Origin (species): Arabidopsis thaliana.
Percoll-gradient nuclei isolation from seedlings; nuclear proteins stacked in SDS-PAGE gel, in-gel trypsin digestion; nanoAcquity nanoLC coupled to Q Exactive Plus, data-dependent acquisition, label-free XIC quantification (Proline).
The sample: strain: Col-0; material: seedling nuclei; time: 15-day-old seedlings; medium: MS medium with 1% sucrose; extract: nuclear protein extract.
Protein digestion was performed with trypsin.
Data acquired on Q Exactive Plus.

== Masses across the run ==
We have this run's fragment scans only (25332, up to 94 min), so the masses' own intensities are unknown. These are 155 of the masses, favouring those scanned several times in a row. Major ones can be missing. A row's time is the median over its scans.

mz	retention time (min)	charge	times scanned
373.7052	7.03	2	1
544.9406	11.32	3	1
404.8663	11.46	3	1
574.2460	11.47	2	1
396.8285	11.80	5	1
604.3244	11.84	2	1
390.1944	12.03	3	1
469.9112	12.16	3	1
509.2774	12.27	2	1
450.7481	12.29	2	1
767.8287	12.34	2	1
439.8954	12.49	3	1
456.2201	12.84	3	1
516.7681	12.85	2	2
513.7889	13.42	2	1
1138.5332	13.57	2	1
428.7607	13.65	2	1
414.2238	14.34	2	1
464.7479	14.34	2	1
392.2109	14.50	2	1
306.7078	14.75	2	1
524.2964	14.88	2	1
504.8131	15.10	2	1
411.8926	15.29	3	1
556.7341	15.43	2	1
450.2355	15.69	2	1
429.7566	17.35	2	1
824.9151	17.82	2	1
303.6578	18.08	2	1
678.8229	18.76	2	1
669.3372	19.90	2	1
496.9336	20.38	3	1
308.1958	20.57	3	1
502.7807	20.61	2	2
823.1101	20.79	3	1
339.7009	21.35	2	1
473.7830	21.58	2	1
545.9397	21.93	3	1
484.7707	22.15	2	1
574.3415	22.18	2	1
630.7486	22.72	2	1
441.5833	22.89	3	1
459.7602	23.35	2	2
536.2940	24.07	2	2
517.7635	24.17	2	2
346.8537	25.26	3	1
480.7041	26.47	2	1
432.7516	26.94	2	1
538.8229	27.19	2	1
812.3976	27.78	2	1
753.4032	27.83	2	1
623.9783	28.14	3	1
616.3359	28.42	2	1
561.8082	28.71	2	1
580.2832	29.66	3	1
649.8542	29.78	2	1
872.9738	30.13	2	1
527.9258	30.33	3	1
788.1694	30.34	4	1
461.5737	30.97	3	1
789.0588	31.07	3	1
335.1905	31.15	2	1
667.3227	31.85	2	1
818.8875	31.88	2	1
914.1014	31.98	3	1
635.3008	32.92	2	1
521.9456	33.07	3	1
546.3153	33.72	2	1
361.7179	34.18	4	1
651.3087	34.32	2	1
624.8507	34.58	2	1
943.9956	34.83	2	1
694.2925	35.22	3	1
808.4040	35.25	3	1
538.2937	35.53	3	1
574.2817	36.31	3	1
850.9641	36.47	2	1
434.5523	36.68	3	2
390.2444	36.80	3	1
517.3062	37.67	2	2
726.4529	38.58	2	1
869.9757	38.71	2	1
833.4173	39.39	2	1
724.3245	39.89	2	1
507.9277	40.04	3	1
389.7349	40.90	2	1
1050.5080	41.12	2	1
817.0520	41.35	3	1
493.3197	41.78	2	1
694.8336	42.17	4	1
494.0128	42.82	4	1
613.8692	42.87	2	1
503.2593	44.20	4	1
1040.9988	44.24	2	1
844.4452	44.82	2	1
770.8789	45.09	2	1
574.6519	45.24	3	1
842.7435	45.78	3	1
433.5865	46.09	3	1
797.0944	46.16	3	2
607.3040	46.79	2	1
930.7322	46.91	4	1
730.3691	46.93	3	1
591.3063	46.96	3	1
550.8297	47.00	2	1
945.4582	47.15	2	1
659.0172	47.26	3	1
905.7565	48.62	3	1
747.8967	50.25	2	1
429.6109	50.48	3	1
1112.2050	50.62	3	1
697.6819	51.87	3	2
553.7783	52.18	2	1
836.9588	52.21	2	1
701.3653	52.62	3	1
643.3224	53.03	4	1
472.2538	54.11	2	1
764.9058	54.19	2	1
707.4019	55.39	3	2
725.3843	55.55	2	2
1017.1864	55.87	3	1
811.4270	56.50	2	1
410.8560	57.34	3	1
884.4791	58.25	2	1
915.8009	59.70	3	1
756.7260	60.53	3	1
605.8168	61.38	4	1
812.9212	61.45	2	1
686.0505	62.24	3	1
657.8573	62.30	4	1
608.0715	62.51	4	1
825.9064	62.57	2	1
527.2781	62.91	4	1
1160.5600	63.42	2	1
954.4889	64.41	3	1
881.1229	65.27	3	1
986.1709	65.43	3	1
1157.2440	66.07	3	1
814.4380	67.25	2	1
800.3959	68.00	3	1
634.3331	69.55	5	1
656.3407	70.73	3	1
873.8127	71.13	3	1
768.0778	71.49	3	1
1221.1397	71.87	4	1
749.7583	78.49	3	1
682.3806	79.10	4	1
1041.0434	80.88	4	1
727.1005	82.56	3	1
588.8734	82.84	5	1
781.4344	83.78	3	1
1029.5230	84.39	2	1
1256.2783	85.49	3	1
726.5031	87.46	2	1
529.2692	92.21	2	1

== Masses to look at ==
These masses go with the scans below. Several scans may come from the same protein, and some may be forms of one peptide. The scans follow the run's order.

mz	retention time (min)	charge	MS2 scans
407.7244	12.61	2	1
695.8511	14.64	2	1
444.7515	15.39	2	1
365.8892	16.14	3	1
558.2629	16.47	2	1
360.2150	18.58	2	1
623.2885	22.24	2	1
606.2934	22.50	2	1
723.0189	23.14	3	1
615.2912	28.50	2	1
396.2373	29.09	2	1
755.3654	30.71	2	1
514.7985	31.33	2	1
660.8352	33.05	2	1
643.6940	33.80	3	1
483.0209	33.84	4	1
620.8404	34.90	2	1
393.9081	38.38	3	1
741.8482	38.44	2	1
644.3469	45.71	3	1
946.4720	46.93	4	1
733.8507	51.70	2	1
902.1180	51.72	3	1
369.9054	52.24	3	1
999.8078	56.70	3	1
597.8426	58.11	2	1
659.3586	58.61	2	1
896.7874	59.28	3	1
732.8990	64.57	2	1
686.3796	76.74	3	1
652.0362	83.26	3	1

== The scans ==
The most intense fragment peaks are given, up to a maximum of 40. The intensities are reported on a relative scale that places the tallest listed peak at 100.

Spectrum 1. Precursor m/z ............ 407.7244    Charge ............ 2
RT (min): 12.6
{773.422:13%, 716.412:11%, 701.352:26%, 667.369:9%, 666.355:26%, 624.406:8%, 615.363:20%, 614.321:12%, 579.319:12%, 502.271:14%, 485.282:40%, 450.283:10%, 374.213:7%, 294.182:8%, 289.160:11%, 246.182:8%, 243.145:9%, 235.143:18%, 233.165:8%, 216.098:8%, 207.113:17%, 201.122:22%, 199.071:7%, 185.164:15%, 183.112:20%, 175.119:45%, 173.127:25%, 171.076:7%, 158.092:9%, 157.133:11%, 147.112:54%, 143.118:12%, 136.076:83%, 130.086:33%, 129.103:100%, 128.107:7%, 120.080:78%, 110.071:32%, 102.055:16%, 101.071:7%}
Interpretation: ISEPVGGR, 0.99
From: Uncharacterized protein (C24_LOCUS16211, A0A5S9XMB3)
Peak annotations:
* 102.055 = immonium E
* 158.092 = y(1)-NH3
* 173.127 = a(2)
* 175.119 = y(1)
* 183.112 = b(2)-H2O
* 201.122 = b(2)
* 243.145 = y(5) 2+
* 289.160 = y(3)
* 485.282 = y(5)
* 614.321 = y(6)
* 701.352 = y(7)

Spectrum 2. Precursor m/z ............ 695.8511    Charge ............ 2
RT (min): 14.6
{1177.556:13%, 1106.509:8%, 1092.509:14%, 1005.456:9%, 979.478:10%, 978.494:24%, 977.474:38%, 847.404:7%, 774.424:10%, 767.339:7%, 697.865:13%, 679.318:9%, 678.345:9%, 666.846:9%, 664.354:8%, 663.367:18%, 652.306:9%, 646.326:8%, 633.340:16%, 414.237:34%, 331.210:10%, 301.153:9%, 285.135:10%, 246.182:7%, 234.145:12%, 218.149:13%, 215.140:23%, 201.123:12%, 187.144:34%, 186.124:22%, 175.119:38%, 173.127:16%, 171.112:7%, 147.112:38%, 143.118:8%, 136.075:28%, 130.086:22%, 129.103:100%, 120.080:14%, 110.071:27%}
Interpretation: IGKDPLDTDTTSK, 0.90
From: Cysteine-rich receptor-like protein kinase 10 (CRK10, Q8GYA4)
Peak annotations:
* 129.103 = y(1)-H2O
* 130.086 = y(1)-NH3
* 143.118 = a(2)
* 147.112 = y(1)
* 171.112 = b(2)
* 234.145 = y(2)
* 414.237 = b(4)
* 652.306 = y(6)
* 767.339 = y(7)
* 977.474 = y(9)
* 1092.509 = y(10)

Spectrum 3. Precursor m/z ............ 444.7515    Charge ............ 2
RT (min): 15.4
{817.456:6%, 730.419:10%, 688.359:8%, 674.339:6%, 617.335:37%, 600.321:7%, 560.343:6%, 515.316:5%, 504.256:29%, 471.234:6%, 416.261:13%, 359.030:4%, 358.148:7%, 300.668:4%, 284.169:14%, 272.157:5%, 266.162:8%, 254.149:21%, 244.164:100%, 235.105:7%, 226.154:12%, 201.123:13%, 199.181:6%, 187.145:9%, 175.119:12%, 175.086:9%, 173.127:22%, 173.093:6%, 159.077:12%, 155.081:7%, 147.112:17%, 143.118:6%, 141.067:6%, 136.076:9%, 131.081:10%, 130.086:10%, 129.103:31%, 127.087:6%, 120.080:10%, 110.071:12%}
Interpretation: ASILGYHK, 0.95
From: SHSP domain-containing protein (C24_LOCUS623, A0A5S9SZ36)
Peak annotations:
* 110.071 = immonium H
* 129.103 = y(1)-H2O
* 130.086 = y(1)-NH3
* 131.081 = a(2)
* 136.076 = immonium Y
* 141.067 = b(2)-H2O
* 147.112 = y(1)
* 159.077 = b(2)
* 173.127 = int SI-CO
* 201.123 = int SI
* 244.164 = a(3)
* 254.149 = b(3)-H2O
* 266.162 = y(2)-H2O
* 272.157 = b(3)
* 284.169 = y(2)
* 358.148 = int GYH
* 471.234 = int LGYH
* 504.256 = y(4)
* 600.321 = y(5)-NH3
* 617.335 = y(5)
* 730.419 = y(6)
* 817.456 = y(7)

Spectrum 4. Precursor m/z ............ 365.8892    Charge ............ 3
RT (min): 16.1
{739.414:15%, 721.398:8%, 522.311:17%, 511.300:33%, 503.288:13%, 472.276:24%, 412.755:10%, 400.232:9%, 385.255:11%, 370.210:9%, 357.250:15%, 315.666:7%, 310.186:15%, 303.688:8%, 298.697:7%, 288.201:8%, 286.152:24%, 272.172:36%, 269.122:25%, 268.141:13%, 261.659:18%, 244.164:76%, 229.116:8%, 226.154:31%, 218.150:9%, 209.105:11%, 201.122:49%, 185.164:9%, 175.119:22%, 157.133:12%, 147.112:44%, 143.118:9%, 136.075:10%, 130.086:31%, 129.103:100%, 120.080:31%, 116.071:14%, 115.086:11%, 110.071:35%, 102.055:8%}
Interpretation: ERPKLDLPK, 0.99
From: SHSP domain-containing protein (C24_LOCUS623, A0A5S9SZ36)
Peak annotations:
* 102.055 = a(1)
* 129.103 = y(1)-H2O
* 130.086 = y(1)-NH3
* 147.112 = y(1)
* 226.154 = y(2)-H2O
* 244.164 = y(2)
* 268.141 = b(2)-H2O
* 269.122 = b(2)-NH3
* 286.152 = b(2)
* 303.688 = b(5)-H2O 2+
* 357.250 = y(3)
* 370.210 = b(6) 2+
* 472.276 = y(4)
* 511.300 = b(4)
* 721.398 = b(6)-H2O
* 739.414 = b(6)

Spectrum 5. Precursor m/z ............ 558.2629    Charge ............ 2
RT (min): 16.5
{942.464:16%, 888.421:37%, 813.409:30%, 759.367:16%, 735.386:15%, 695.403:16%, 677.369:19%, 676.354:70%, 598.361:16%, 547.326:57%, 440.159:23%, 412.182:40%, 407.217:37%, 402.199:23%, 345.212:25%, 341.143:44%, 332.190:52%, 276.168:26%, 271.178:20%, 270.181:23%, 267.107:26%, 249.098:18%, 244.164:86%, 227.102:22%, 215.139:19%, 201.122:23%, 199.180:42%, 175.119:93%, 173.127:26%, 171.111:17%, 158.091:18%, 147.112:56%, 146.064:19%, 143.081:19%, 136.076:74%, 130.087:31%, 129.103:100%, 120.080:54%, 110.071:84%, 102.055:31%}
Interpretation: (ac)-MEHESITAR, 0.99
From: SHSP domain-containing protein (C24_LOCUS623, A0A5S9SZ36)
Peak annotations:
* 102.055 = immonium E
* 110.071 = immonium H
* 146.064 = a(1)
* 158.091 = y(1)-NH3
* 175.119 = y(1)
* 407.217 = y(7) 2+
* 440.159 = b(3)
* 547.326 = y(5)
* 676.354 = y(6)
* 813.409 = y(7)
* 942.464 = y(8)

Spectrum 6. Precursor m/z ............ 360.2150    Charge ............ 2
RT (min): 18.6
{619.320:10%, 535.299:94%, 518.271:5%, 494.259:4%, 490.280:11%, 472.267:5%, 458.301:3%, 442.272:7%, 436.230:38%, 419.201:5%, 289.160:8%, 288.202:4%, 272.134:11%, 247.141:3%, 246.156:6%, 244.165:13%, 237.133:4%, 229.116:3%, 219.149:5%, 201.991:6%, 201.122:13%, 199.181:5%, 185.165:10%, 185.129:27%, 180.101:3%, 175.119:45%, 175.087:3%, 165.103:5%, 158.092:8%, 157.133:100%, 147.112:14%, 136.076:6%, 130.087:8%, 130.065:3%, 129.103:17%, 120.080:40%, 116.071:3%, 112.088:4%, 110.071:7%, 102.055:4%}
Interpretation: no reliable match

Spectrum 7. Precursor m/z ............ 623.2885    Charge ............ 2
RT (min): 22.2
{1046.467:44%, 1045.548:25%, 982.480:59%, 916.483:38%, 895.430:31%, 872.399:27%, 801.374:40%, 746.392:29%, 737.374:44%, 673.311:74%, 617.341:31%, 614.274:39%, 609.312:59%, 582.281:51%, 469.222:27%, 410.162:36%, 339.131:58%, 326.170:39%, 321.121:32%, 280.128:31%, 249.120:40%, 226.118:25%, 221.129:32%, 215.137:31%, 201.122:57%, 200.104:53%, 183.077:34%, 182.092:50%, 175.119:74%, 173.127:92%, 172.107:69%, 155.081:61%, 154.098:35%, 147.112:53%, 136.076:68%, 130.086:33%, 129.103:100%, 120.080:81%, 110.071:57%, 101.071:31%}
Interpretation: QASSAQGFFM(ox)R, 0.99
From: SHSP domain-containing protein (C24_LOCUS623, A0A5S9SZ36)
Peak annotations:
* 101.071 = a(1)
* 120.080 = immonium F
* 172.107 = a(2)
* 175.119 = y(1)
* 182.092 = b(2)-H2O
* 183.077 = b(2)-NH3
* 200.104 = b(2)
* 469.222 = y(3)
* 609.312 = y(5)-CH4SO
* 614.274 = p-H2O 2+
* 673.311 = y(5)
* 737.374 = y(6)-CH4SO
* 801.374 = y(6)
* 872.399 = y(7)
* 1046.467 = y(9)

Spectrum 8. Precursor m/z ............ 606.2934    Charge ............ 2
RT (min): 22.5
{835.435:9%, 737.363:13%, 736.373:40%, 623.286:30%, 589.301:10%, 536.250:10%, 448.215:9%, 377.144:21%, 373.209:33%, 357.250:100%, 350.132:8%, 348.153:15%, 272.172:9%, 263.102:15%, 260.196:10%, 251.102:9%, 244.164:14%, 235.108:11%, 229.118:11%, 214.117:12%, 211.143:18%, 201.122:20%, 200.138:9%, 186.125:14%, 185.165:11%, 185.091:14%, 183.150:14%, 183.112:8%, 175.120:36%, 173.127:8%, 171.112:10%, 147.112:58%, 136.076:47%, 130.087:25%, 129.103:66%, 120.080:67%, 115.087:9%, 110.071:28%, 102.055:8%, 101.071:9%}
Interpretation: FDNVLSGC(cam)TAK, 0.99
From: D-amino-acid transaminase, chloroplastic (DAAT, Q8L493)
Peak annotations:
* 120.080 = immonium F
* 129.103 = y(1)-H2O
* 130.087 = y(1)-NH3
* 147.112 = y(1)
* 200.138 = y(2)-H2O
* 201.122 = y(2)-NH3
* 235.108 = a(2)
* 263.102 = b(2)
* 377.144 = b(3)
* 536.250 = y(5)
* 589.301 = b(5)
* 623.286 = y(6)
* 736.373 = y(7)
* 835.435 = y(8)

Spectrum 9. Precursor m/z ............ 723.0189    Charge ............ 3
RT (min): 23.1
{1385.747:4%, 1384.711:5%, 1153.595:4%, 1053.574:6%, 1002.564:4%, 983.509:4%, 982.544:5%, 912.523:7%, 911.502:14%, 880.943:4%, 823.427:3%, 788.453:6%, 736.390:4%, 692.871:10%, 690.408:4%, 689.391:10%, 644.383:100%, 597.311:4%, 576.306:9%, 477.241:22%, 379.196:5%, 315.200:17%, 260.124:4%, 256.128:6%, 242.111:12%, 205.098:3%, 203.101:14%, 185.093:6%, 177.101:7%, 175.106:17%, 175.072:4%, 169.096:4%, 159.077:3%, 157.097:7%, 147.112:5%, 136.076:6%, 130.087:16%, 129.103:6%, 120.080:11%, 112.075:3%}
Interpretation: TTGFDSSSPAYAAPHFSKPAK, 0.99
From: SHSP domain-containing protein (C24_LOCUS623, A0A5S9SZ36)
Peak annotations:
* 120.080 = immonium F
* 129.103 = y(1)-H2O
* 130.087 = y(1)-NH3
* 136.076 = immonium Y
* 147.112 = y(1)
* 159.077 = int TG
* 169.096 = int PA
* 175.072 = int SS
* 175.106 = a(2)
* 177.101 = int GF-CO
* 185.093 = b(2)-H2O
* 203.101 = b(2)
* 205.098 = int GF
* 242.111 = b(3)-H2O
* 256.128 = int SPA
* 260.124 = b(3)
* 315.200 = y(3)
* 597.311 = int PHFSK
* 692.871 = y(13) 2+
* 736.390 = y(14) 2+
* 823.427 = y(16) 2+
* 880.943 = y(17) 2+
* 911.502 = y(8)
* 982.544 = y(9)
* 1053.574 = y(10)
* 1384.711 = y(13)

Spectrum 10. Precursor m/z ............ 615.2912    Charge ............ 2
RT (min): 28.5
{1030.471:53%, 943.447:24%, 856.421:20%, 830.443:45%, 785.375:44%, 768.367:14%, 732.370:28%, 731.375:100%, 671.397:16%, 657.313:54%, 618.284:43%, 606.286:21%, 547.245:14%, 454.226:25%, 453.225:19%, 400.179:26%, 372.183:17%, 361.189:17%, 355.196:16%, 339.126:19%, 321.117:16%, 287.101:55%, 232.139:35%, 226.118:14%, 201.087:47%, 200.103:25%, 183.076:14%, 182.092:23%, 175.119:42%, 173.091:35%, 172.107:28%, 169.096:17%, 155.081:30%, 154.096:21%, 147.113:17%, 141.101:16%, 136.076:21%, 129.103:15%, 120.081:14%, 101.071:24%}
Against scan 7, this peptide measures about 15.99 Da lighter. The peaks in common include that scan's b(2) and y(1). Moved by the same mass: that scan's y(3) to 453.225, y(5) to 657.313, y(6) to 785.375, y(7) to 856.421, y(9) to 1030.471.
Interpretation: QASSAQGFFMR, 0.99
From: SHSP domain-containing protein (C24_LOCUS623, A0A5S9SZ36)
Peak annotations:
* 101.071 = a(1)
* 120.081 = immonium F
* 172.107 = a(2)
* 175.119 = y(1)
* 182.092 = b(2)-H2O
* 183.076 = b(2)-NH3
* 200.103 = b(2)
* 453.225 = y(3)
* 606.286 = p-H2O 2+
* 657.313 = y(5)
* 785.375 = y(6)
* 856.421 = y(7)
* 943.447 = y(8)
* 1030.471 = y(9)

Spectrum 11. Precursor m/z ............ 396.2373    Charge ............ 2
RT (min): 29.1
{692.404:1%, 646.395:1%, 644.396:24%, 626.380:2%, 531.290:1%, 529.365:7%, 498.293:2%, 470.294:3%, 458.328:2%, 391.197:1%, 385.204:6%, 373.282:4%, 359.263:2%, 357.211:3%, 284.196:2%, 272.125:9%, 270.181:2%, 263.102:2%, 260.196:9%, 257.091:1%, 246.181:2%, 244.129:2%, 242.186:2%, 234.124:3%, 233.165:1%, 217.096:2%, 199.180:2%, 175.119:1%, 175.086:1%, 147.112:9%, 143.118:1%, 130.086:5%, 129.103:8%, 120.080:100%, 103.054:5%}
Interpretation: VDGLLFK, 0.60; VGFEIVK, 0.10
From: Uncharacterized protein T9I1.1 (T9I1.1, Q9C7J0), if the peptide is right
Peak annotations for the leading candidate:
* 120.080 = immonium F
* 129.103 = y(1)-H2O
* 130.086 = y(1)-NH3
* 147.112 = y(1)
* 244.129 = a(3)
* 272.125 = b(3)
* 284.196 = int GLL
* 385.204 = b(4)
* 498.293 = b(5)
* 692.404 = y(6)

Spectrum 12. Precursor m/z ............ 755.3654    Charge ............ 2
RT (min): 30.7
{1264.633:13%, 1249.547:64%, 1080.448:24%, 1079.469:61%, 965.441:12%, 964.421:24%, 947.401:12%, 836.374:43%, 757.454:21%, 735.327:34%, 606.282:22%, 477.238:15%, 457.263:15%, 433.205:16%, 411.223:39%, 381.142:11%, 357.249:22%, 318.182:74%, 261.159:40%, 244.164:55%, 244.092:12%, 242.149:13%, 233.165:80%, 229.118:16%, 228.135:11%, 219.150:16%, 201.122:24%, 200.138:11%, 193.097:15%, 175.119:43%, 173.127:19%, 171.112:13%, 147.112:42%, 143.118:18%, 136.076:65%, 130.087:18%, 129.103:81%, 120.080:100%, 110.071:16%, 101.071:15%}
Interpretation: IFGLDQTEENTSR, 0.99
From: Cysteine-rich receptor-like protein kinase 10 (CRK10, Q8GYA4)
Peak annotations:
* 101.071 = immonium Q
* 120.080 = immonium F
* 143.118 = int GL-CO
* 171.112 = int GL
* 175.119 = y(1)
* 201.122 = int LD-CO
* 229.118 = int LD
* 233.165 = a(2)
* 244.092 = int DQ
* 261.159 = b(2)
* 318.182 = b(3)
* 433.205 = int FGLD
* 477.238 = y(4)
* 606.282 = y(5)
* 735.327 = y(6)
* 836.374 = y(7)
* 947.401 = y(8)-NH3
* 964.421 = y(8)
* 1079.469 = y(9)
* 1249.547 = y(11)

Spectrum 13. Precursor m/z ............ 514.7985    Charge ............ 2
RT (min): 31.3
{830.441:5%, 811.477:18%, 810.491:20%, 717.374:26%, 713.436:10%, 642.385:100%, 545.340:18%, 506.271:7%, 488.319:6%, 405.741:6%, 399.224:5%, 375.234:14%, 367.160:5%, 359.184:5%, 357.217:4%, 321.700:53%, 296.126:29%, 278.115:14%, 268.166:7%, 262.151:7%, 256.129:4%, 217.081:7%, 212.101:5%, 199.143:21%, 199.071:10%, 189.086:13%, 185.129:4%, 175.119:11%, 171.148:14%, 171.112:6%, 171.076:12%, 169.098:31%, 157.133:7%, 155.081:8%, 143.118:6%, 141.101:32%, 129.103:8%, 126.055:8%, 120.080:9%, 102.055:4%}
Interpretation: VVIPNPSFR, 0.65
From: NERD domain-containing protein (C24_LOCUS5391, A0A5S9WS47), if the peptide is right
Peak annotations:
* 120.080 = immonium F
* 171.148 = a(2)
* 175.119 = y(1)
* 199.143 = b(2)
* 359.184 = y(6) 2+
* 506.271 = y(4)
* 717.374 = y(6)
* 830.441 = y(7)

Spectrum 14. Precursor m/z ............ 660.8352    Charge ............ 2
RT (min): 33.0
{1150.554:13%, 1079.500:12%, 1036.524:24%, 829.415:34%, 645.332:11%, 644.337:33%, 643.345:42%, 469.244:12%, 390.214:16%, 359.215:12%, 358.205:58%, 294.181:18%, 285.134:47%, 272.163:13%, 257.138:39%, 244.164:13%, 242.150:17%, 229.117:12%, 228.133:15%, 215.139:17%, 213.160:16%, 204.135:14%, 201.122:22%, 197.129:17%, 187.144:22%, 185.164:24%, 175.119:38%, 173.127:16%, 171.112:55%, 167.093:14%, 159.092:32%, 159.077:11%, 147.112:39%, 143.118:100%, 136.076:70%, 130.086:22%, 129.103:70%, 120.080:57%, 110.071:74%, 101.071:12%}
Interpretation: GIASYWGVEPNK, 0.99
From: Ubiquinol oxidase 1a, mitochondrial (AOX1A, Q39219)
Peak annotations:
* 129.103 = y(1)-H2O
* 130.086 = y(1)-NH3
* 136.076 = immonium Y
* 143.118 = a(2)
* 147.112 = y(1)
* 159.077 = int AS
* 159.092 = immonium W
* 171.112 = b(2)
* 201.122 = int VE-CO
* 229.117 = int VE
* 242.150 = b(3)
* 358.205 = y(3)
* 469.244 = y(4)-H2O
* 643.345 = y(6)
* 829.415 = y(7)
* 1079.500 = y(9)
* 1150.554 = y(10)

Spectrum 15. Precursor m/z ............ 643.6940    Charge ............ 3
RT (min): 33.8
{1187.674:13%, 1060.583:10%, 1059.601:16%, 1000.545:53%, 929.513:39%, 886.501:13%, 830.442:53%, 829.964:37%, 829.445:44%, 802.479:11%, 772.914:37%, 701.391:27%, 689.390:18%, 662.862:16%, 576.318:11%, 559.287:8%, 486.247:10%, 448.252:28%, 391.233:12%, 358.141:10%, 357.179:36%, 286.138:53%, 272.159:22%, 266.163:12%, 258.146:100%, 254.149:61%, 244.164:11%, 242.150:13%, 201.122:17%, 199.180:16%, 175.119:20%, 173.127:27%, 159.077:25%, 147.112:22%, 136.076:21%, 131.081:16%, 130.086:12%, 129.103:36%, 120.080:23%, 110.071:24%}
Against scan 3, the neutral mass is about 1040.57 Da heavier. Shared peaks include that scan's b(2), b(3) and y(1).
Interpretation: ASILGYHKQEILQGPFK, 0.99
From: SHSP domain-containing protein (C24_LOCUS623, A0A5S9SZ36)
Peak annotations:
* 110.071 = immonium H
* 120.080 = immonium F
* 129.103 = y(1)-H2O
* 130.086 = y(1)-NH3
* 131.081 = a(2)
* 136.076 = immonium Y
* 147.112 = y(1)
* 159.077 = b(2)
* 173.127 = int SI-CO
* 201.122 = int SI
* 242.150 = int LQ
* 244.164 = a(3)
* 254.149 = b(3)-H2O
* 266.163 = int HK
* 272.159 = b(3)
* 391.233 = y(3)
* 448.252 = y(4)
* 486.247 = int GYHK
* 559.287 = y(5)-NH3
* 576.318 = y(5)
* 662.862 = y(11) 2+
* 689.390 = y(6)
* 772.914 = y(13) 2+
* 802.479 = y(7)
* 829.445 = y(14) 2+
* 929.513 = y(16) 2+
* 1059.601 = y(9)
* 1187.674 = y(10)

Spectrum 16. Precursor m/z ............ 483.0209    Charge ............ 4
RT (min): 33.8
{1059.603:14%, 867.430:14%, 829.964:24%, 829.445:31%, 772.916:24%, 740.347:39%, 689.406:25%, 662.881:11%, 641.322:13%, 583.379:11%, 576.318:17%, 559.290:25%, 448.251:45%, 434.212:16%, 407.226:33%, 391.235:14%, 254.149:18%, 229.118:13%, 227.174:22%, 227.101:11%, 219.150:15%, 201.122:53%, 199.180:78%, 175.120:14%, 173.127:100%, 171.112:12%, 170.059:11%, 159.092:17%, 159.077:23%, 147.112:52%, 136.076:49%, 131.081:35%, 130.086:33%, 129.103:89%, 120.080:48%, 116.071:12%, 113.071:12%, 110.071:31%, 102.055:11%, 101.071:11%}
The same neutral mass as scan 15, in a different charge state and at about the same time. Shared peaks include scan 15's y(1), y(3), y(4), y(5), y(6), y(9), y(13) 2+ and y(14) 2+.
Interpretation: ASILGYHKQEILQGPFK, 0.99
From: SHSP domain-containing protein (C24_LOCUS623, A0A5S9SZ36)
Peak annotations:
* 101.071 = immonium Q
* 102.055 = immonium E
* 110.071 = immonium H
* 120.080 = immonium F
* 129.103 = y(1)-H2O
* 130.086 = y(1)-NH3
* 131.081 = a(2)
* 136.076 = immonium Y
* 147.112 = y(1)
* 159.077 = b(2)
* 171.112 = int LG
* 173.127 = int SI-CO
* 199.180 = int IL-CO
* 201.122 = int SI
* 227.174 = int IL
* 254.149 = b(3)-H2O
* 391.235 = y(3)
* 448.251 = y(4)
* 559.290 = y(5)-NH3
* 576.318 = y(5)
* 662.881 = y(11) 2+
* 689.406 = y(6)
* 772.916 = y(13) 2+
* 829.445 = y(14) 2+
* 1059.603 = y(9)

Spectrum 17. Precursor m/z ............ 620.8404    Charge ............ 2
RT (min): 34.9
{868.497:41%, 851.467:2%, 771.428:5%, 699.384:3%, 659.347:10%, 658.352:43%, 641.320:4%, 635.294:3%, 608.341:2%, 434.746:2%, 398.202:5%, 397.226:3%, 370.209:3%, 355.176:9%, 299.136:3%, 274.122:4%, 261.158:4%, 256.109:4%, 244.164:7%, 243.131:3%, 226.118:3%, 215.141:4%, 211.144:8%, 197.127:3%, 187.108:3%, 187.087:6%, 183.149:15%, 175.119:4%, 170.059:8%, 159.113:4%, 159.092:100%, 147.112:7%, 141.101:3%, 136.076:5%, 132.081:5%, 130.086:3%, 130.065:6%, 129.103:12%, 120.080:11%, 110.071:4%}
Interpretation: VSWPLPSNVNK, 0.99
From: SHSP domain-containing protein (C24_LOCUS623, A0A5S9SZ36)
Peak annotations:
* 129.103 = y(1)-H2O
* 130.086 = y(1)-NH3
* 147.112 = y(1)
* 159.092 = immonium W
* 159.113 = a(2)
* 183.149 = int PL-CO
* 187.108 = b(2)
* 211.144 = int PL
* 261.158 = y(2)
* 299.136 = int PSN
* 355.176 = b(3)-H2O
* 397.226 = int WPL
* 398.202 = int PSNV
* 434.746 = y(8) 2+
* 608.341 = int PLPSNV
* 641.320 = y(6)-NH3
* 658.352 = y(6)
* 771.428 = y(7)
* 851.467 = y(8)-NH3
* 868.497 = y(8)

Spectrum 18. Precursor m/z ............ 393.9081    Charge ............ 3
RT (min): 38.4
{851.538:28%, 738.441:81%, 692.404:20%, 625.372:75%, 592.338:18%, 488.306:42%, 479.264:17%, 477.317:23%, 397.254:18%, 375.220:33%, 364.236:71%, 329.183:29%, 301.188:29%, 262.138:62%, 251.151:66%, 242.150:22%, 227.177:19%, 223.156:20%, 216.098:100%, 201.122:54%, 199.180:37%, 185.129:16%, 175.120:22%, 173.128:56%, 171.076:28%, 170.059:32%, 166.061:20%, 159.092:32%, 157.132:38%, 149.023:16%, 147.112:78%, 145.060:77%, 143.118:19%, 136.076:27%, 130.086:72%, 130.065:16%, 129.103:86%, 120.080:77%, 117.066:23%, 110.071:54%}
Interpretation: ISGAILHLIDK, 0.99
From: Protein EARLY-RESPONSIVE TO DEHYDRATION 7, chloroplastic (ERD7, O48832)
Peak annotations:
* 110.071 = immonium H
* 117.066 = int SG-CO
* 129.103 = y(1)-H2O
* 130.086 = y(1)-NH3
* 145.060 = int SG
* 147.112 = y(1)
* 157.132 = int AI-CO
* 173.128 = a(2)
* 185.129 = int AI
* 201.122 = b(2)
* 216.098 = int SGA
* 223.156 = int LH-CO
* 242.150 = int GAI
* 251.151 = int LH
* 262.138 = y(2)
* 301.188 = a(4)
* 329.183 = b(4)
* 375.220 = y(3)
* 477.317 = int ILHL
* 488.306 = y(4)
* 625.372 = y(5)
* 692.404 = b(7)
* 738.441 = y(6)
* 851.538 = y(7)

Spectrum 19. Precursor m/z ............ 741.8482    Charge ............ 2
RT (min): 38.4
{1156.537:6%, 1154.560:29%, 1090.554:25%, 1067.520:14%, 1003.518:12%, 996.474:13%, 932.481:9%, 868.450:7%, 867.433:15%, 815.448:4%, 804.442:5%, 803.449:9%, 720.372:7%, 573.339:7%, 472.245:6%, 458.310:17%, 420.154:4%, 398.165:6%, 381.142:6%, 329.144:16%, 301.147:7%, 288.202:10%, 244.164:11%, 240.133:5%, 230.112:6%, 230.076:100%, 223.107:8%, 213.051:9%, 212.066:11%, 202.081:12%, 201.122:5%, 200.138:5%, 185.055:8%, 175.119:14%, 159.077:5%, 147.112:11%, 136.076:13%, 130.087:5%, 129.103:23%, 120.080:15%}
Interpretation: DNVSAEFM(ox)DGILR, 0.99
From: SHSP domain-containing protein (C24_LOCUS623, A0A5S9SZ36)
Peak annotations:
* 120.080 = immonium F
* 159.077 = int SA
* 175.119 = y(1)
* 202.081 = a(2)
* 212.066 = b(2)-H2O
* 213.051 = b(2)-NH3
* 230.076 = b(2)
* 288.202 = y(2)
* 301.147 = a(3)
* 329.144 = b(3)
* 398.165 = b(4)-H2O
* 458.310 = y(4)
* 573.339 = y(5)
* 720.372 = y(6)
* 867.433 = y(7)
* 932.481 = y(8)-CH4SO
* 996.474 = y(8)
* 1003.518 = y(9)-CH4SO
* 1067.520 = y(9)
* 1090.554 = y(10)-CH4SO
* 1154.560 = y(10)

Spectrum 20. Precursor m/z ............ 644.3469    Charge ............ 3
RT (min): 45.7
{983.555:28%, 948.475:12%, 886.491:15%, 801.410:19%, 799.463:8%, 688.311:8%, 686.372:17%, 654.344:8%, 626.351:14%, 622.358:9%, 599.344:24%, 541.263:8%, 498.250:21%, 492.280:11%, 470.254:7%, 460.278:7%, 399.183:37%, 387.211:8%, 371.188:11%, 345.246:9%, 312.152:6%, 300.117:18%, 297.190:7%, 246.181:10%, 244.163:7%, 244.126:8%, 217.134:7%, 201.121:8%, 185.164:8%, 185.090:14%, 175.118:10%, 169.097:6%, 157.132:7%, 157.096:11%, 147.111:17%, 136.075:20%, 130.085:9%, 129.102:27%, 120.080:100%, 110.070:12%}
Interpretation: PAKEDIFFPSLSPNLQK, 0.99
From: SHSP domain-containing protein (C24_LOCUS623, A0A5S9SZ36)
Peak annotations:
* 120.080 = immonium F
* 129.102 = y(1)-H2O
* 130.085 = y(1)-NH3
* 147.111 = y(1)
* 157.096 = int PS-CO
* 169.097 = b(2)
* 185.090 = int PS
* 201.121 = int SL
* 297.190 = b(3)
* 492.280 = y(9) 2+
* 541.263 = b(5)
* 599.344 = y(5)
* 626.351 = a(6)
* 654.344 = b(6)
* 686.372 = y(6)
* 799.463 = y(7)
* 801.410 = b(7)
* 886.491 = y(8)
* 948.475 = b(8)
* 983.555 = y(9)

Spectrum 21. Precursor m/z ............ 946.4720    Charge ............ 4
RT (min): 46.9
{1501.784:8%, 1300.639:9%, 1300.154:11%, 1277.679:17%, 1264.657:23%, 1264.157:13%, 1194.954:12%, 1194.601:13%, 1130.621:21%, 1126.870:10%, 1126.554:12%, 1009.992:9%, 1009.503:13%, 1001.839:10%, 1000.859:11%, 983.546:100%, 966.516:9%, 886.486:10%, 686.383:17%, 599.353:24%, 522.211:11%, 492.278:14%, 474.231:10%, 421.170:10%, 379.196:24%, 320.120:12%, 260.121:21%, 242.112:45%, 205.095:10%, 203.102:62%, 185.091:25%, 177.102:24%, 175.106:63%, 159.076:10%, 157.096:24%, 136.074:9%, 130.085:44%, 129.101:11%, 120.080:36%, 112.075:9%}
Compared with scan 20, the neutral mass is about 1851.84 Da heavier. The peaks in common include that scan's y(5), y(6), y(8), y(9) and y(9) 2+.
Interpretation: TTGFDSSSPAYAAPHFSKPAKEDIFFPSLSPNLQK, 0.90
From: SHSP domain-containing protein (C24_LOCUS623, A0A5S9SZ36)
Peak annotations:
* 120.080 = immonium F
* 129.101 = y(1)-H2O
* 130.085 = y(1)-NH3
* 136.074 = immonium Y
* 159.076 = int TG
* 175.106 = a(2)
* 177.102 = int GF-CO
* 185.091 = b(2)-H2O
* 203.102 = b(2)
* 205.095 = int GF
* 242.112 = b(3)-H2O
* 260.121 = b(3)
* 320.120 = int GFD
* 421.170 = int TGFD
* 474.231 = int PAYAA
* 492.278 = y(9) 2+
* 522.211 = b(5)
* 599.353 = y(5)
* 686.383 = y(6)
* 886.486 = y(8)
* 966.516 = y(9)-NH3
* 983.546 = y(9)
* 1000.859 = y(27) 3+
* 1130.621 = y(10)
* 1264.157 = y(22) 2+
* 1264.657 = y(22) 2+ isotope
* 1277.679 = y(11)

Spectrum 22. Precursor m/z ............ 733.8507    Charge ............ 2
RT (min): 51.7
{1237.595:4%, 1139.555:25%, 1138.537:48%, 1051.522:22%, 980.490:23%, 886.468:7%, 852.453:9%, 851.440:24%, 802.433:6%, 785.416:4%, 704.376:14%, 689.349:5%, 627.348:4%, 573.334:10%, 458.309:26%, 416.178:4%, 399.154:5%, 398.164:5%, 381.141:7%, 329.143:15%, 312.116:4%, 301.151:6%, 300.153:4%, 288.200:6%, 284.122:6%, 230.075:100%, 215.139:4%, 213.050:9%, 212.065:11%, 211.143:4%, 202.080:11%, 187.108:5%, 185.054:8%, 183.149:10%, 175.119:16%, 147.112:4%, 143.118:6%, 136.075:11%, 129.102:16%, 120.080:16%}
Relative to scan 19, the neutral mass is about 16.00 Da lighter. The peaks in common include that scan's b(2), b(3), y(1), y(2), y(4) and y(5). Moved by the same mass: that scan's y(6) to 704.376, y(7) to 851.440, y(8) to 980.490, y(9) to 1051.522.
Interpretation: DNVSAEFMDGILR, 0.99
From: SHSP domain-containing protein (C24_LOCUS623, A0A5S9SZ36)
Peak annotations:
* 120.080 = immonium F
* 175.119 = y(1)
* 187.108 = int VS
* 202.080 = a(2)
* 212.065 = b(2)-H2O
* 213.050 = b(2)-NH3
* 230.075 = b(2)
* 288.200 = y(2)
* 301.151 = a(3)
* 312.116 = b(3)-NH3
* 329.143 = b(3)
* 398.164 = b(4)-H2O
* 399.154 = b(4)-NH3
* 416.178 = b(4)
* 458.309 = y(4)
* 573.334 = y(5)
* 704.376 = y(6)
* 851.440 = y(7)
* 980.490 = y(8)
* 1051.522 = y(9)
* 1138.537 = y(10)

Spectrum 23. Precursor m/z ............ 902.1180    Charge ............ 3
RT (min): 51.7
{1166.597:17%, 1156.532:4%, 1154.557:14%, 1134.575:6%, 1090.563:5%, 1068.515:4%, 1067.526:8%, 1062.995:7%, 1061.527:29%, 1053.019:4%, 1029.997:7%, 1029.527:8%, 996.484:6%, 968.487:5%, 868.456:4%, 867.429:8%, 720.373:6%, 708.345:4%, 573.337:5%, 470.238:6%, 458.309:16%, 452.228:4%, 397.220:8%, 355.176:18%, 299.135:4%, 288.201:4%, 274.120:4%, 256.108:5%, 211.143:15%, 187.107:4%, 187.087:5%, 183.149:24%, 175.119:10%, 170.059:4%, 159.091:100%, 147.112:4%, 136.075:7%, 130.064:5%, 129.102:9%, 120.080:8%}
Relative to scan 19, the neutral mass is about 1221.65 Da heavier. Recurring here: that scan's y(2), y(4), y(5), y(6), y(7), y(8), y(9) and y(10).
Interpretation: VSWPLPSNVNKDNVSAEFM(ox)DGILR, 0.99
From: SHSP domain-containing protein (C24_LOCUS623, A0A5S9SZ36)
Peak annotations:
* 120.080 = immonium F
* 159.091 = immonium W
* 175.119 = y(1)
* 183.149 = int PL-CO
* 187.107 = b(2)
* 211.143 = int PL
* 256.108 = int SW-H2O
* 274.120 = int SW
* 288.201 = y(2)
* 299.135 = int PSN
* 355.176 = b(3)-H2O
* 452.228 = b(4)-H2O
* 458.309 = y(4)
* 470.238 = b(4)
* 573.337 = y(5)
* 720.373 = y(6)
* 867.429 = y(7)
* 996.484 = y(8)
* 1053.019 = y(19)-NH3 2+
* 1061.527 = y(19) 2+
* 1067.526 = y(9)
* 1154.557 = y(10)
* 1166.597 = y(21) 2+

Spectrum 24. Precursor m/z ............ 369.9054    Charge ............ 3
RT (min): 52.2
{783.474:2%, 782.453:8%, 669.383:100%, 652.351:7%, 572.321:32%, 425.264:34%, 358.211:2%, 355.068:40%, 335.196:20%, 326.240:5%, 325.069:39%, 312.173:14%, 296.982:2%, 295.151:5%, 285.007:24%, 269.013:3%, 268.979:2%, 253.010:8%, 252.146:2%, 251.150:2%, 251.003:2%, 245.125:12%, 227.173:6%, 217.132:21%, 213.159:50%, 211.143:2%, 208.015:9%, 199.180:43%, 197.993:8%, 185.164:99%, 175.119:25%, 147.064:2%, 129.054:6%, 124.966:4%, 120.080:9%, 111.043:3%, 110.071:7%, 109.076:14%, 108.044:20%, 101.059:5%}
Interpretation: IVLLPFLHR, 0.99
From: Uncharacterized protein (C24_LOCUS16211, A0A5S9XMB3)
Peak annotations:
* 110.071 = immonium H
* 120.080 = immonium F
* 175.119 = y(1)
* 185.164 = a(2)
* 211.143 = int LP
* 213.159 = b(2)
* 251.150 = int LH
* 295.151 = y(2)-NH3
* 312.173 = y(2)
* 326.240 = b(3)
* 335.196 = y(5) 2+
* 358.211 = int LPF
* 425.264 = y(3)
* 572.321 = y(4)
* 652.351 = y(5)-NH3
* 669.383 = y(5)
* 782.453 = y(6)

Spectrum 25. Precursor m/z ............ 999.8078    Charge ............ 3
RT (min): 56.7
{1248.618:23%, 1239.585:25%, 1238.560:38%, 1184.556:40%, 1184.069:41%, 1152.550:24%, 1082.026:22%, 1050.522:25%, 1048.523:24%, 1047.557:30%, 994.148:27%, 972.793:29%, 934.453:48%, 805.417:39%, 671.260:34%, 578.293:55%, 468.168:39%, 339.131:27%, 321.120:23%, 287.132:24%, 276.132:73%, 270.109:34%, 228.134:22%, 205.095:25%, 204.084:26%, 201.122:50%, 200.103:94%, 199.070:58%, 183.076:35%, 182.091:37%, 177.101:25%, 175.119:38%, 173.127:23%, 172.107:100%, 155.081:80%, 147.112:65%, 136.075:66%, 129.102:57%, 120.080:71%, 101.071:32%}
Interpretation: QASSEQGFFMRPASPDDVLENLGM(ox)NLK, 0.90
From: SHSP domain-containing protein (C24_LOCUS623, A0A5S9SZ36)
Peak annotations:
* 101.071 = a(1)
* 120.080 = immonium F
* 129.102 = y(1)-H2O
* 147.112 = y(1)
* 172.107 = a(2)
* 177.101 = int GF-CO
* 182.091 = b(2)-H2O
* 183.076 = b(2)-NH3
* 200.103 = b(2)
* 205.095 = int GF
* 228.134 = int NL
* 270.109 = b(3)-NH3
* 287.132 = b(3)
* 578.293 = y(5)
* 671.260 = b(7)-NH3
* 805.417 = y(7)
* 934.453 = y(8)
* 1082.026 = y(19) 2+
* 1184.069 = y(21) 2+
* 1239.585 = y(22)-NH3 2+

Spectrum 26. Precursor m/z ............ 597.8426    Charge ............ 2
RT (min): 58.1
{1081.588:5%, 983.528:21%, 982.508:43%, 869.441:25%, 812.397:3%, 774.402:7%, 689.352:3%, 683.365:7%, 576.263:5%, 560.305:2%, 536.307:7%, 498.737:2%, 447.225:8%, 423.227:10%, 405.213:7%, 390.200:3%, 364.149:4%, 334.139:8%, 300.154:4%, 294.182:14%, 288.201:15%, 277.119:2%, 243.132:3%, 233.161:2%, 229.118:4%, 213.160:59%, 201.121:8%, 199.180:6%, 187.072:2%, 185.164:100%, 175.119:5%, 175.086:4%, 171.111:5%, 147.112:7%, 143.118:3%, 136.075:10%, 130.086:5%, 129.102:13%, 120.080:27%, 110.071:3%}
Interpretation: IVLGEFLEFK, 0.99
From: NERD domain-containing protein (C24_LOCUS5391, A0A5S9WS47)
Peak annotations:
* 120.080 = immonium F
* 129.102 = y(1)-H2O
* 130.086 = y(1)-NH3
* 143.118 = int LG-CO
* 147.112 = y(1)
* 171.111 = int LG
* 185.164 = a(2)
* 187.072 = int GE
* 213.160 = b(2)
* 243.132 = int LE
* 277.119 = int EF
* 294.182 = y(2)
* 300.154 = int LGE
* 334.139 = int GEF
* 390.200 = int EFL
* 405.213 = y(3)-H2O
* 423.227 = y(3)
* 447.225 = int LGEF
* 536.307 = y(4)
* 683.365 = y(5)
* 869.441 = y(7)
* 982.508 = y(8)
* 1081.588 = y(9)

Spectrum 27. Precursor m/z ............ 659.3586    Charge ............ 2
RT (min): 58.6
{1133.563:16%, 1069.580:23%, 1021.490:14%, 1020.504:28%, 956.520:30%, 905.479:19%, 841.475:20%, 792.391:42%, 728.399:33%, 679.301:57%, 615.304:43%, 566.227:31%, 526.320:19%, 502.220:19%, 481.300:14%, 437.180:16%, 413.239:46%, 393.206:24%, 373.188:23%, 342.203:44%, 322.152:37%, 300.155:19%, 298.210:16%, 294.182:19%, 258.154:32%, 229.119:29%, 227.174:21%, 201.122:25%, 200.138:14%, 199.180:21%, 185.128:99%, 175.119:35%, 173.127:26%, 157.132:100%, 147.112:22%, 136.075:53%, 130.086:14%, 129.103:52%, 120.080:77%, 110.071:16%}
Interpretation: ALLDLLLEDM(ox)R, 0.99
From: D-amino-acid transaminase, chloroplastic (DAAT, Q8L493)
Peak annotations:
* 157.132 = a(2)
* 175.119 = y(1)
* 185.128 = b(2)
* 199.180 = int LL-CO
* 201.122 = int LD-CO
* 227.174 = int LL
* 229.119 = int LD
* 258.154 = y(2)-CH4SO
* 298.210 = b(3)
* 322.152 = y(2)
* 342.203 = int LLD
* 413.239 = b(4)
* 437.180 = y(3)
* 526.320 = b(5)
* 566.227 = y(4)
* 679.301 = y(5)
* 792.391 = y(6)
* 841.475 = y(7)-CH4SO
* 905.479 = y(7)
* 1020.504 = y(8)
* 1069.580 = y(9)-CH4SO

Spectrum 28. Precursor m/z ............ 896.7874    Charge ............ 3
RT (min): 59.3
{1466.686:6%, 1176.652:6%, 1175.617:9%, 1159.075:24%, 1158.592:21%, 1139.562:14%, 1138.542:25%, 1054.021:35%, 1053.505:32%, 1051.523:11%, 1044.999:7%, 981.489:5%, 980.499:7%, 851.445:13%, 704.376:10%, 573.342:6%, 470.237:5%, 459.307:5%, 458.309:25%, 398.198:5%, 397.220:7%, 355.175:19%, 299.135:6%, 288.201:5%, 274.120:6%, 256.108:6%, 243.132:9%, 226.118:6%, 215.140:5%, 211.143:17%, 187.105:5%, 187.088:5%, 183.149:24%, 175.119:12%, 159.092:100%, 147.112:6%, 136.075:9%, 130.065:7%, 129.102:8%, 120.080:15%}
Against scan 23, this peptide measures about 15.99 Da lighter. The peaks in common include that scan's b(2), b(4), y(1), y(2), y(4) and y(5). Moved by the same mass: that scan's y(6) to 704.376, y(7) to 851.445, y(8) to 980.499, y(9) to 1051.523, y(10) to 1138.542.
Interpretation: VSWPLPSNVNKDNVSAEFMDGILR, 0.99
From: SHSP domain-containing protein (C24_LOCUS623, A0A5S9SZ36)
Peak annotations:
* 120.080 = immonium F
* 159.092 = immonium W
* 175.119 = y(1)
* 183.149 = int PL-CO
* 187.105 = b(2)
* 211.143 = int PL
* 256.108 = int SW-H2O
* 274.120 = int SW
* 288.201 = y(2)
* 299.135 = int PSN
* 355.175 = b(3)-H2O
* 397.220 = int WPL
* 458.309 = y(4)
* 470.237 = b(4)
* 573.342 = y(5)
* 704.376 = y(6)
* 851.445 = y(7)
* 980.499 = y(8)
* 1044.999 = y(19)-NH3 2+
* 1051.523 = y(9)
* 1053.505 = y(19) 2+
* 1138.542 = y(10)
* 1158.592 = y(21) 2+
* 1466.686 = y(13)

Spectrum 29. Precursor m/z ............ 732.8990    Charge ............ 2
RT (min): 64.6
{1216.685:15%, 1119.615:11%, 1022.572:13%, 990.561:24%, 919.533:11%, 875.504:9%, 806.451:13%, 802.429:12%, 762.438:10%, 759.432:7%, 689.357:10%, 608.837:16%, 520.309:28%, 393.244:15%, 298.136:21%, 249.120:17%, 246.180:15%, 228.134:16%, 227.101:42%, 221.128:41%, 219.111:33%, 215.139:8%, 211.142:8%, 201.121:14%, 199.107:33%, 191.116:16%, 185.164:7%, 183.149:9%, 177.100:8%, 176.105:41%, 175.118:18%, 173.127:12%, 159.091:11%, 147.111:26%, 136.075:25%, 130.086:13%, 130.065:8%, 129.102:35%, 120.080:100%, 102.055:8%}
Interpretation: FTPEALNWLFVK, 0.99
From: Uncharacterized protein (C24_LOCUS16211, A0A5S9XMB3)
Peak annotations:
* 102.055 = immonium E
* 120.080 = immonium F
* 129.102 = y(1)-H2O
* 130.086 = y(1)-NH3
* 147.111 = y(1)
* 159.091 = immonium W
* 199.107 = int TP
* 221.128 = a(2)
* 227.101 = int PE
* 228.134 = int LN
* 246.180 = y(2)
* 249.120 = b(2)
* 298.136 = int PEA
* 393.244 = y(3)
* 608.837 = y(10) 2+
* 806.451 = y(6)
* 919.533 = y(7)
* 990.561 = y(8)
* 1119.615 = y(9)
* 1216.685 = y(10)

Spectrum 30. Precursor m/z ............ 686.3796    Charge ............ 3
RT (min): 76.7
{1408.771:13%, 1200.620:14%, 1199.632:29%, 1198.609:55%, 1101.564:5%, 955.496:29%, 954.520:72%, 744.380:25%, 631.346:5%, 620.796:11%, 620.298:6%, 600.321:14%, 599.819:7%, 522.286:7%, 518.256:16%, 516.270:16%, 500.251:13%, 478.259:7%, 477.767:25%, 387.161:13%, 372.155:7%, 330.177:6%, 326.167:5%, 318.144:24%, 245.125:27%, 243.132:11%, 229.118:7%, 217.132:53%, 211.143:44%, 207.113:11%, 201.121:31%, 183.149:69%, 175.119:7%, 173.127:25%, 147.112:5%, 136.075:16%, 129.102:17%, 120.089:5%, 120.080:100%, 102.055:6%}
Interpretation: LSFTSIPIPFPILDFHGR, 0.90
From: Regulator of chromosome condensation (RCC1) family protein (C24_LOCUS21845, A0A5S9Y3Q2)
Peak annotations:
* 120.080 = immonium F
* 173.127 = a(2)
* 175.119 = y(1)
* 183.149 = int IP-CO
* 201.121 = b(2)
* 211.143 = int IP
* 229.118 = int LD
* 330.177 = b(3)-H2O
* 477.767 = y(8) 2+
* 516.270 = y(4)
* 518.256 = b(5)-H2O
* 599.819 = y(10) 2+
* 631.346 = b(6)-H2O
* 744.380 = y(6)
* 954.520 = y(8)
* 1101.564 = y(9)
* 1408.771 = y(12)

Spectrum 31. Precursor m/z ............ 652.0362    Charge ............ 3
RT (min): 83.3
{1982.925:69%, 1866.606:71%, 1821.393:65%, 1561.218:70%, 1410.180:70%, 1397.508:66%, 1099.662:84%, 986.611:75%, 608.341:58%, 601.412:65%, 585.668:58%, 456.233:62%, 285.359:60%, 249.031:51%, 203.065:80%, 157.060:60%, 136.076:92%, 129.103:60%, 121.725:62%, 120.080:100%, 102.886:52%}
Interpretation: SDVYSFGVLVLEIISGKK, 0.60
From: Cysteine-rich receptor-like protein kinase 10 (CRK10, Q8GYA4) (or a close relative), if the peptide is right
Peak annotations:
* 120.080 = immonium F
* 129.103 = y(1)-H2O
* 136.076 = immonium Y
* 203.065 = b(2)
* 986.611 = y(9)

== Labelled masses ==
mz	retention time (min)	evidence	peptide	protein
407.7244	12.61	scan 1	ISEPVGGR	Uncharacterized protein (A0A5S9XMB3)
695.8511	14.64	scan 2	IGKDPLDTDTTSK	CRK10
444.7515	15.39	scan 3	ASILGYHK	SHSP domain-containing protein (A0A5S9SZ36)
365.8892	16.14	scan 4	ERPKLDLPK	SHSP domain-containing protein (A0A5S9SZ36)
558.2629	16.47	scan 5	(ac)-MEHESITAR	SHSP domain-containing protein (A0A5S9SZ36)
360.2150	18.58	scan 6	no label	-
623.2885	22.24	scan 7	QASSAQGFFM(ox)R	SHSP domain-containing protein (A0A5S9SZ36)
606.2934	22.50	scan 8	FDNVLSGC(cam)TAK	DAAT
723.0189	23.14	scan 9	TTGFDSSSPAYAAPHFSKPAK	SHSP domain-containing protein (A0A5S9SZ36)
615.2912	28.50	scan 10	QASSAQGFFMR	SHSP domain-containing protein (A0A5S9SZ36)
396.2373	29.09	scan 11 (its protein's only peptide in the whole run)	VDGLLFK (uncertain)	T9I1.1, if the peptide is right (rests on one peptide)
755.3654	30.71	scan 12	IFGLDQTEENTSR	CRK10
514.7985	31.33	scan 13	VVIPNPSFR (uncertain)	NERD domain-containing protein (A0A5S9WS47), if the peptide is right
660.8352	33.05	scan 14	GIASYWGVEPNK	AOX1A
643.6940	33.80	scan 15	ASILGYHKQEILQGPFK	SHSP domain-containing protein (A0A5S9SZ36)
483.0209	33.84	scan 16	ASILGYHKQEILQGPFK	SHSP domain-containing protein (A0A5S9SZ36)
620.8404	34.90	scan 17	VSWPLPSNVNK	SHSP domain-containing protein (A0A5S9SZ36)
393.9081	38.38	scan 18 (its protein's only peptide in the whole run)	ISGAILHLIDK	ERD7 (rests on one peptide)
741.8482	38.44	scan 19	DNVSAEFM(ox)DGILR	SHSP domain-containing protein (A0A5S9SZ36)
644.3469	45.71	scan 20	PAKEDIFFPSLSPNLQK	SHSP domain-containing protein (A0A5S9SZ36)
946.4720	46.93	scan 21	TTGFDSSSPAYAAPHFSKPAKEDIFFPSLSPNLQK	SHSP domain-containing protein (A0A5S9SZ36)
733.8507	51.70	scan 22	DNVSAEFMDGILR	SHSP domain-containing protein (A0A5S9SZ36)
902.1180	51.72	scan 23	VSWPLPSNVNKDNVSAEFM(ox)DGILR	SHSP domain-containing protein (A0A5S9SZ36)
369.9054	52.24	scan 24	IVLLPFLHR	Uncharacterized protein (A0A5S9XMB3)
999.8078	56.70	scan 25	QASSEQGFFMRPASPDDVLENLGM(ox)NLK	SHSP domain-containing protein (A0A5S9SZ36)
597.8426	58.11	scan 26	IVLGEFLEFK	NERD domain-containing protein (A0A5S9WS47)
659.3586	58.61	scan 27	ALLDLLLEDM(ox)R	DAAT
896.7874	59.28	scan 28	VSWPLPSNVNKDNVSAEFMDGILR	SHSP domain-containing protein (A0A5S9SZ36)
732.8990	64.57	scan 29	FTPEALNWLFVK	Uncharacterized protein (A0A5S9XMB3)
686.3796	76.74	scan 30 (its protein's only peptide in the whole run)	LSFTSIPIPFPILDFHGR	Regulator of chromosome condensation (RCC1) family protein (A0A5S9Y3Q2) (rests on one peptide)
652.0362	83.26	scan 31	SDVYSFGVLVLEIISGKK (uncertain)	CRK10 (or a close relative), if the peptide is right

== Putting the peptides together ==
- Scans 1, 24 and 29: 3 peptides of Uncharacterized protein (C24_LOCUS16211, A0A5S9XMB3). These scans cover residues 112-120, 126-133 and 172-183 of its 299 residues.
- Scans 2 and 12: 2 peptides of Cysteine-rich receptor-like protein kinase 10 (CRK10, Q8GYA4). These scans cover residues 497-509 and 640-652 of its 669 residues. Scan 31 may belong here too.
- Scans 3, 4, 5, 7, 9, 10, 15, 16, 17, 19, 20, 21, 22, 23, 25 and 28: 12 peptides of SHSP domain-containing protein (C24_LOCUS623, A0A5S9SZ36). These scans cover residues 1-9, 57-83, 99-109, 133-176 and 239-279 of its 285 residues.
- Scans 8 and 27: 2 peptides of D-amino-acid transaminase, chloroplastic (DAAT, Q8L493). These scans cover residues 276-286 and 351-361 of its 373 residues.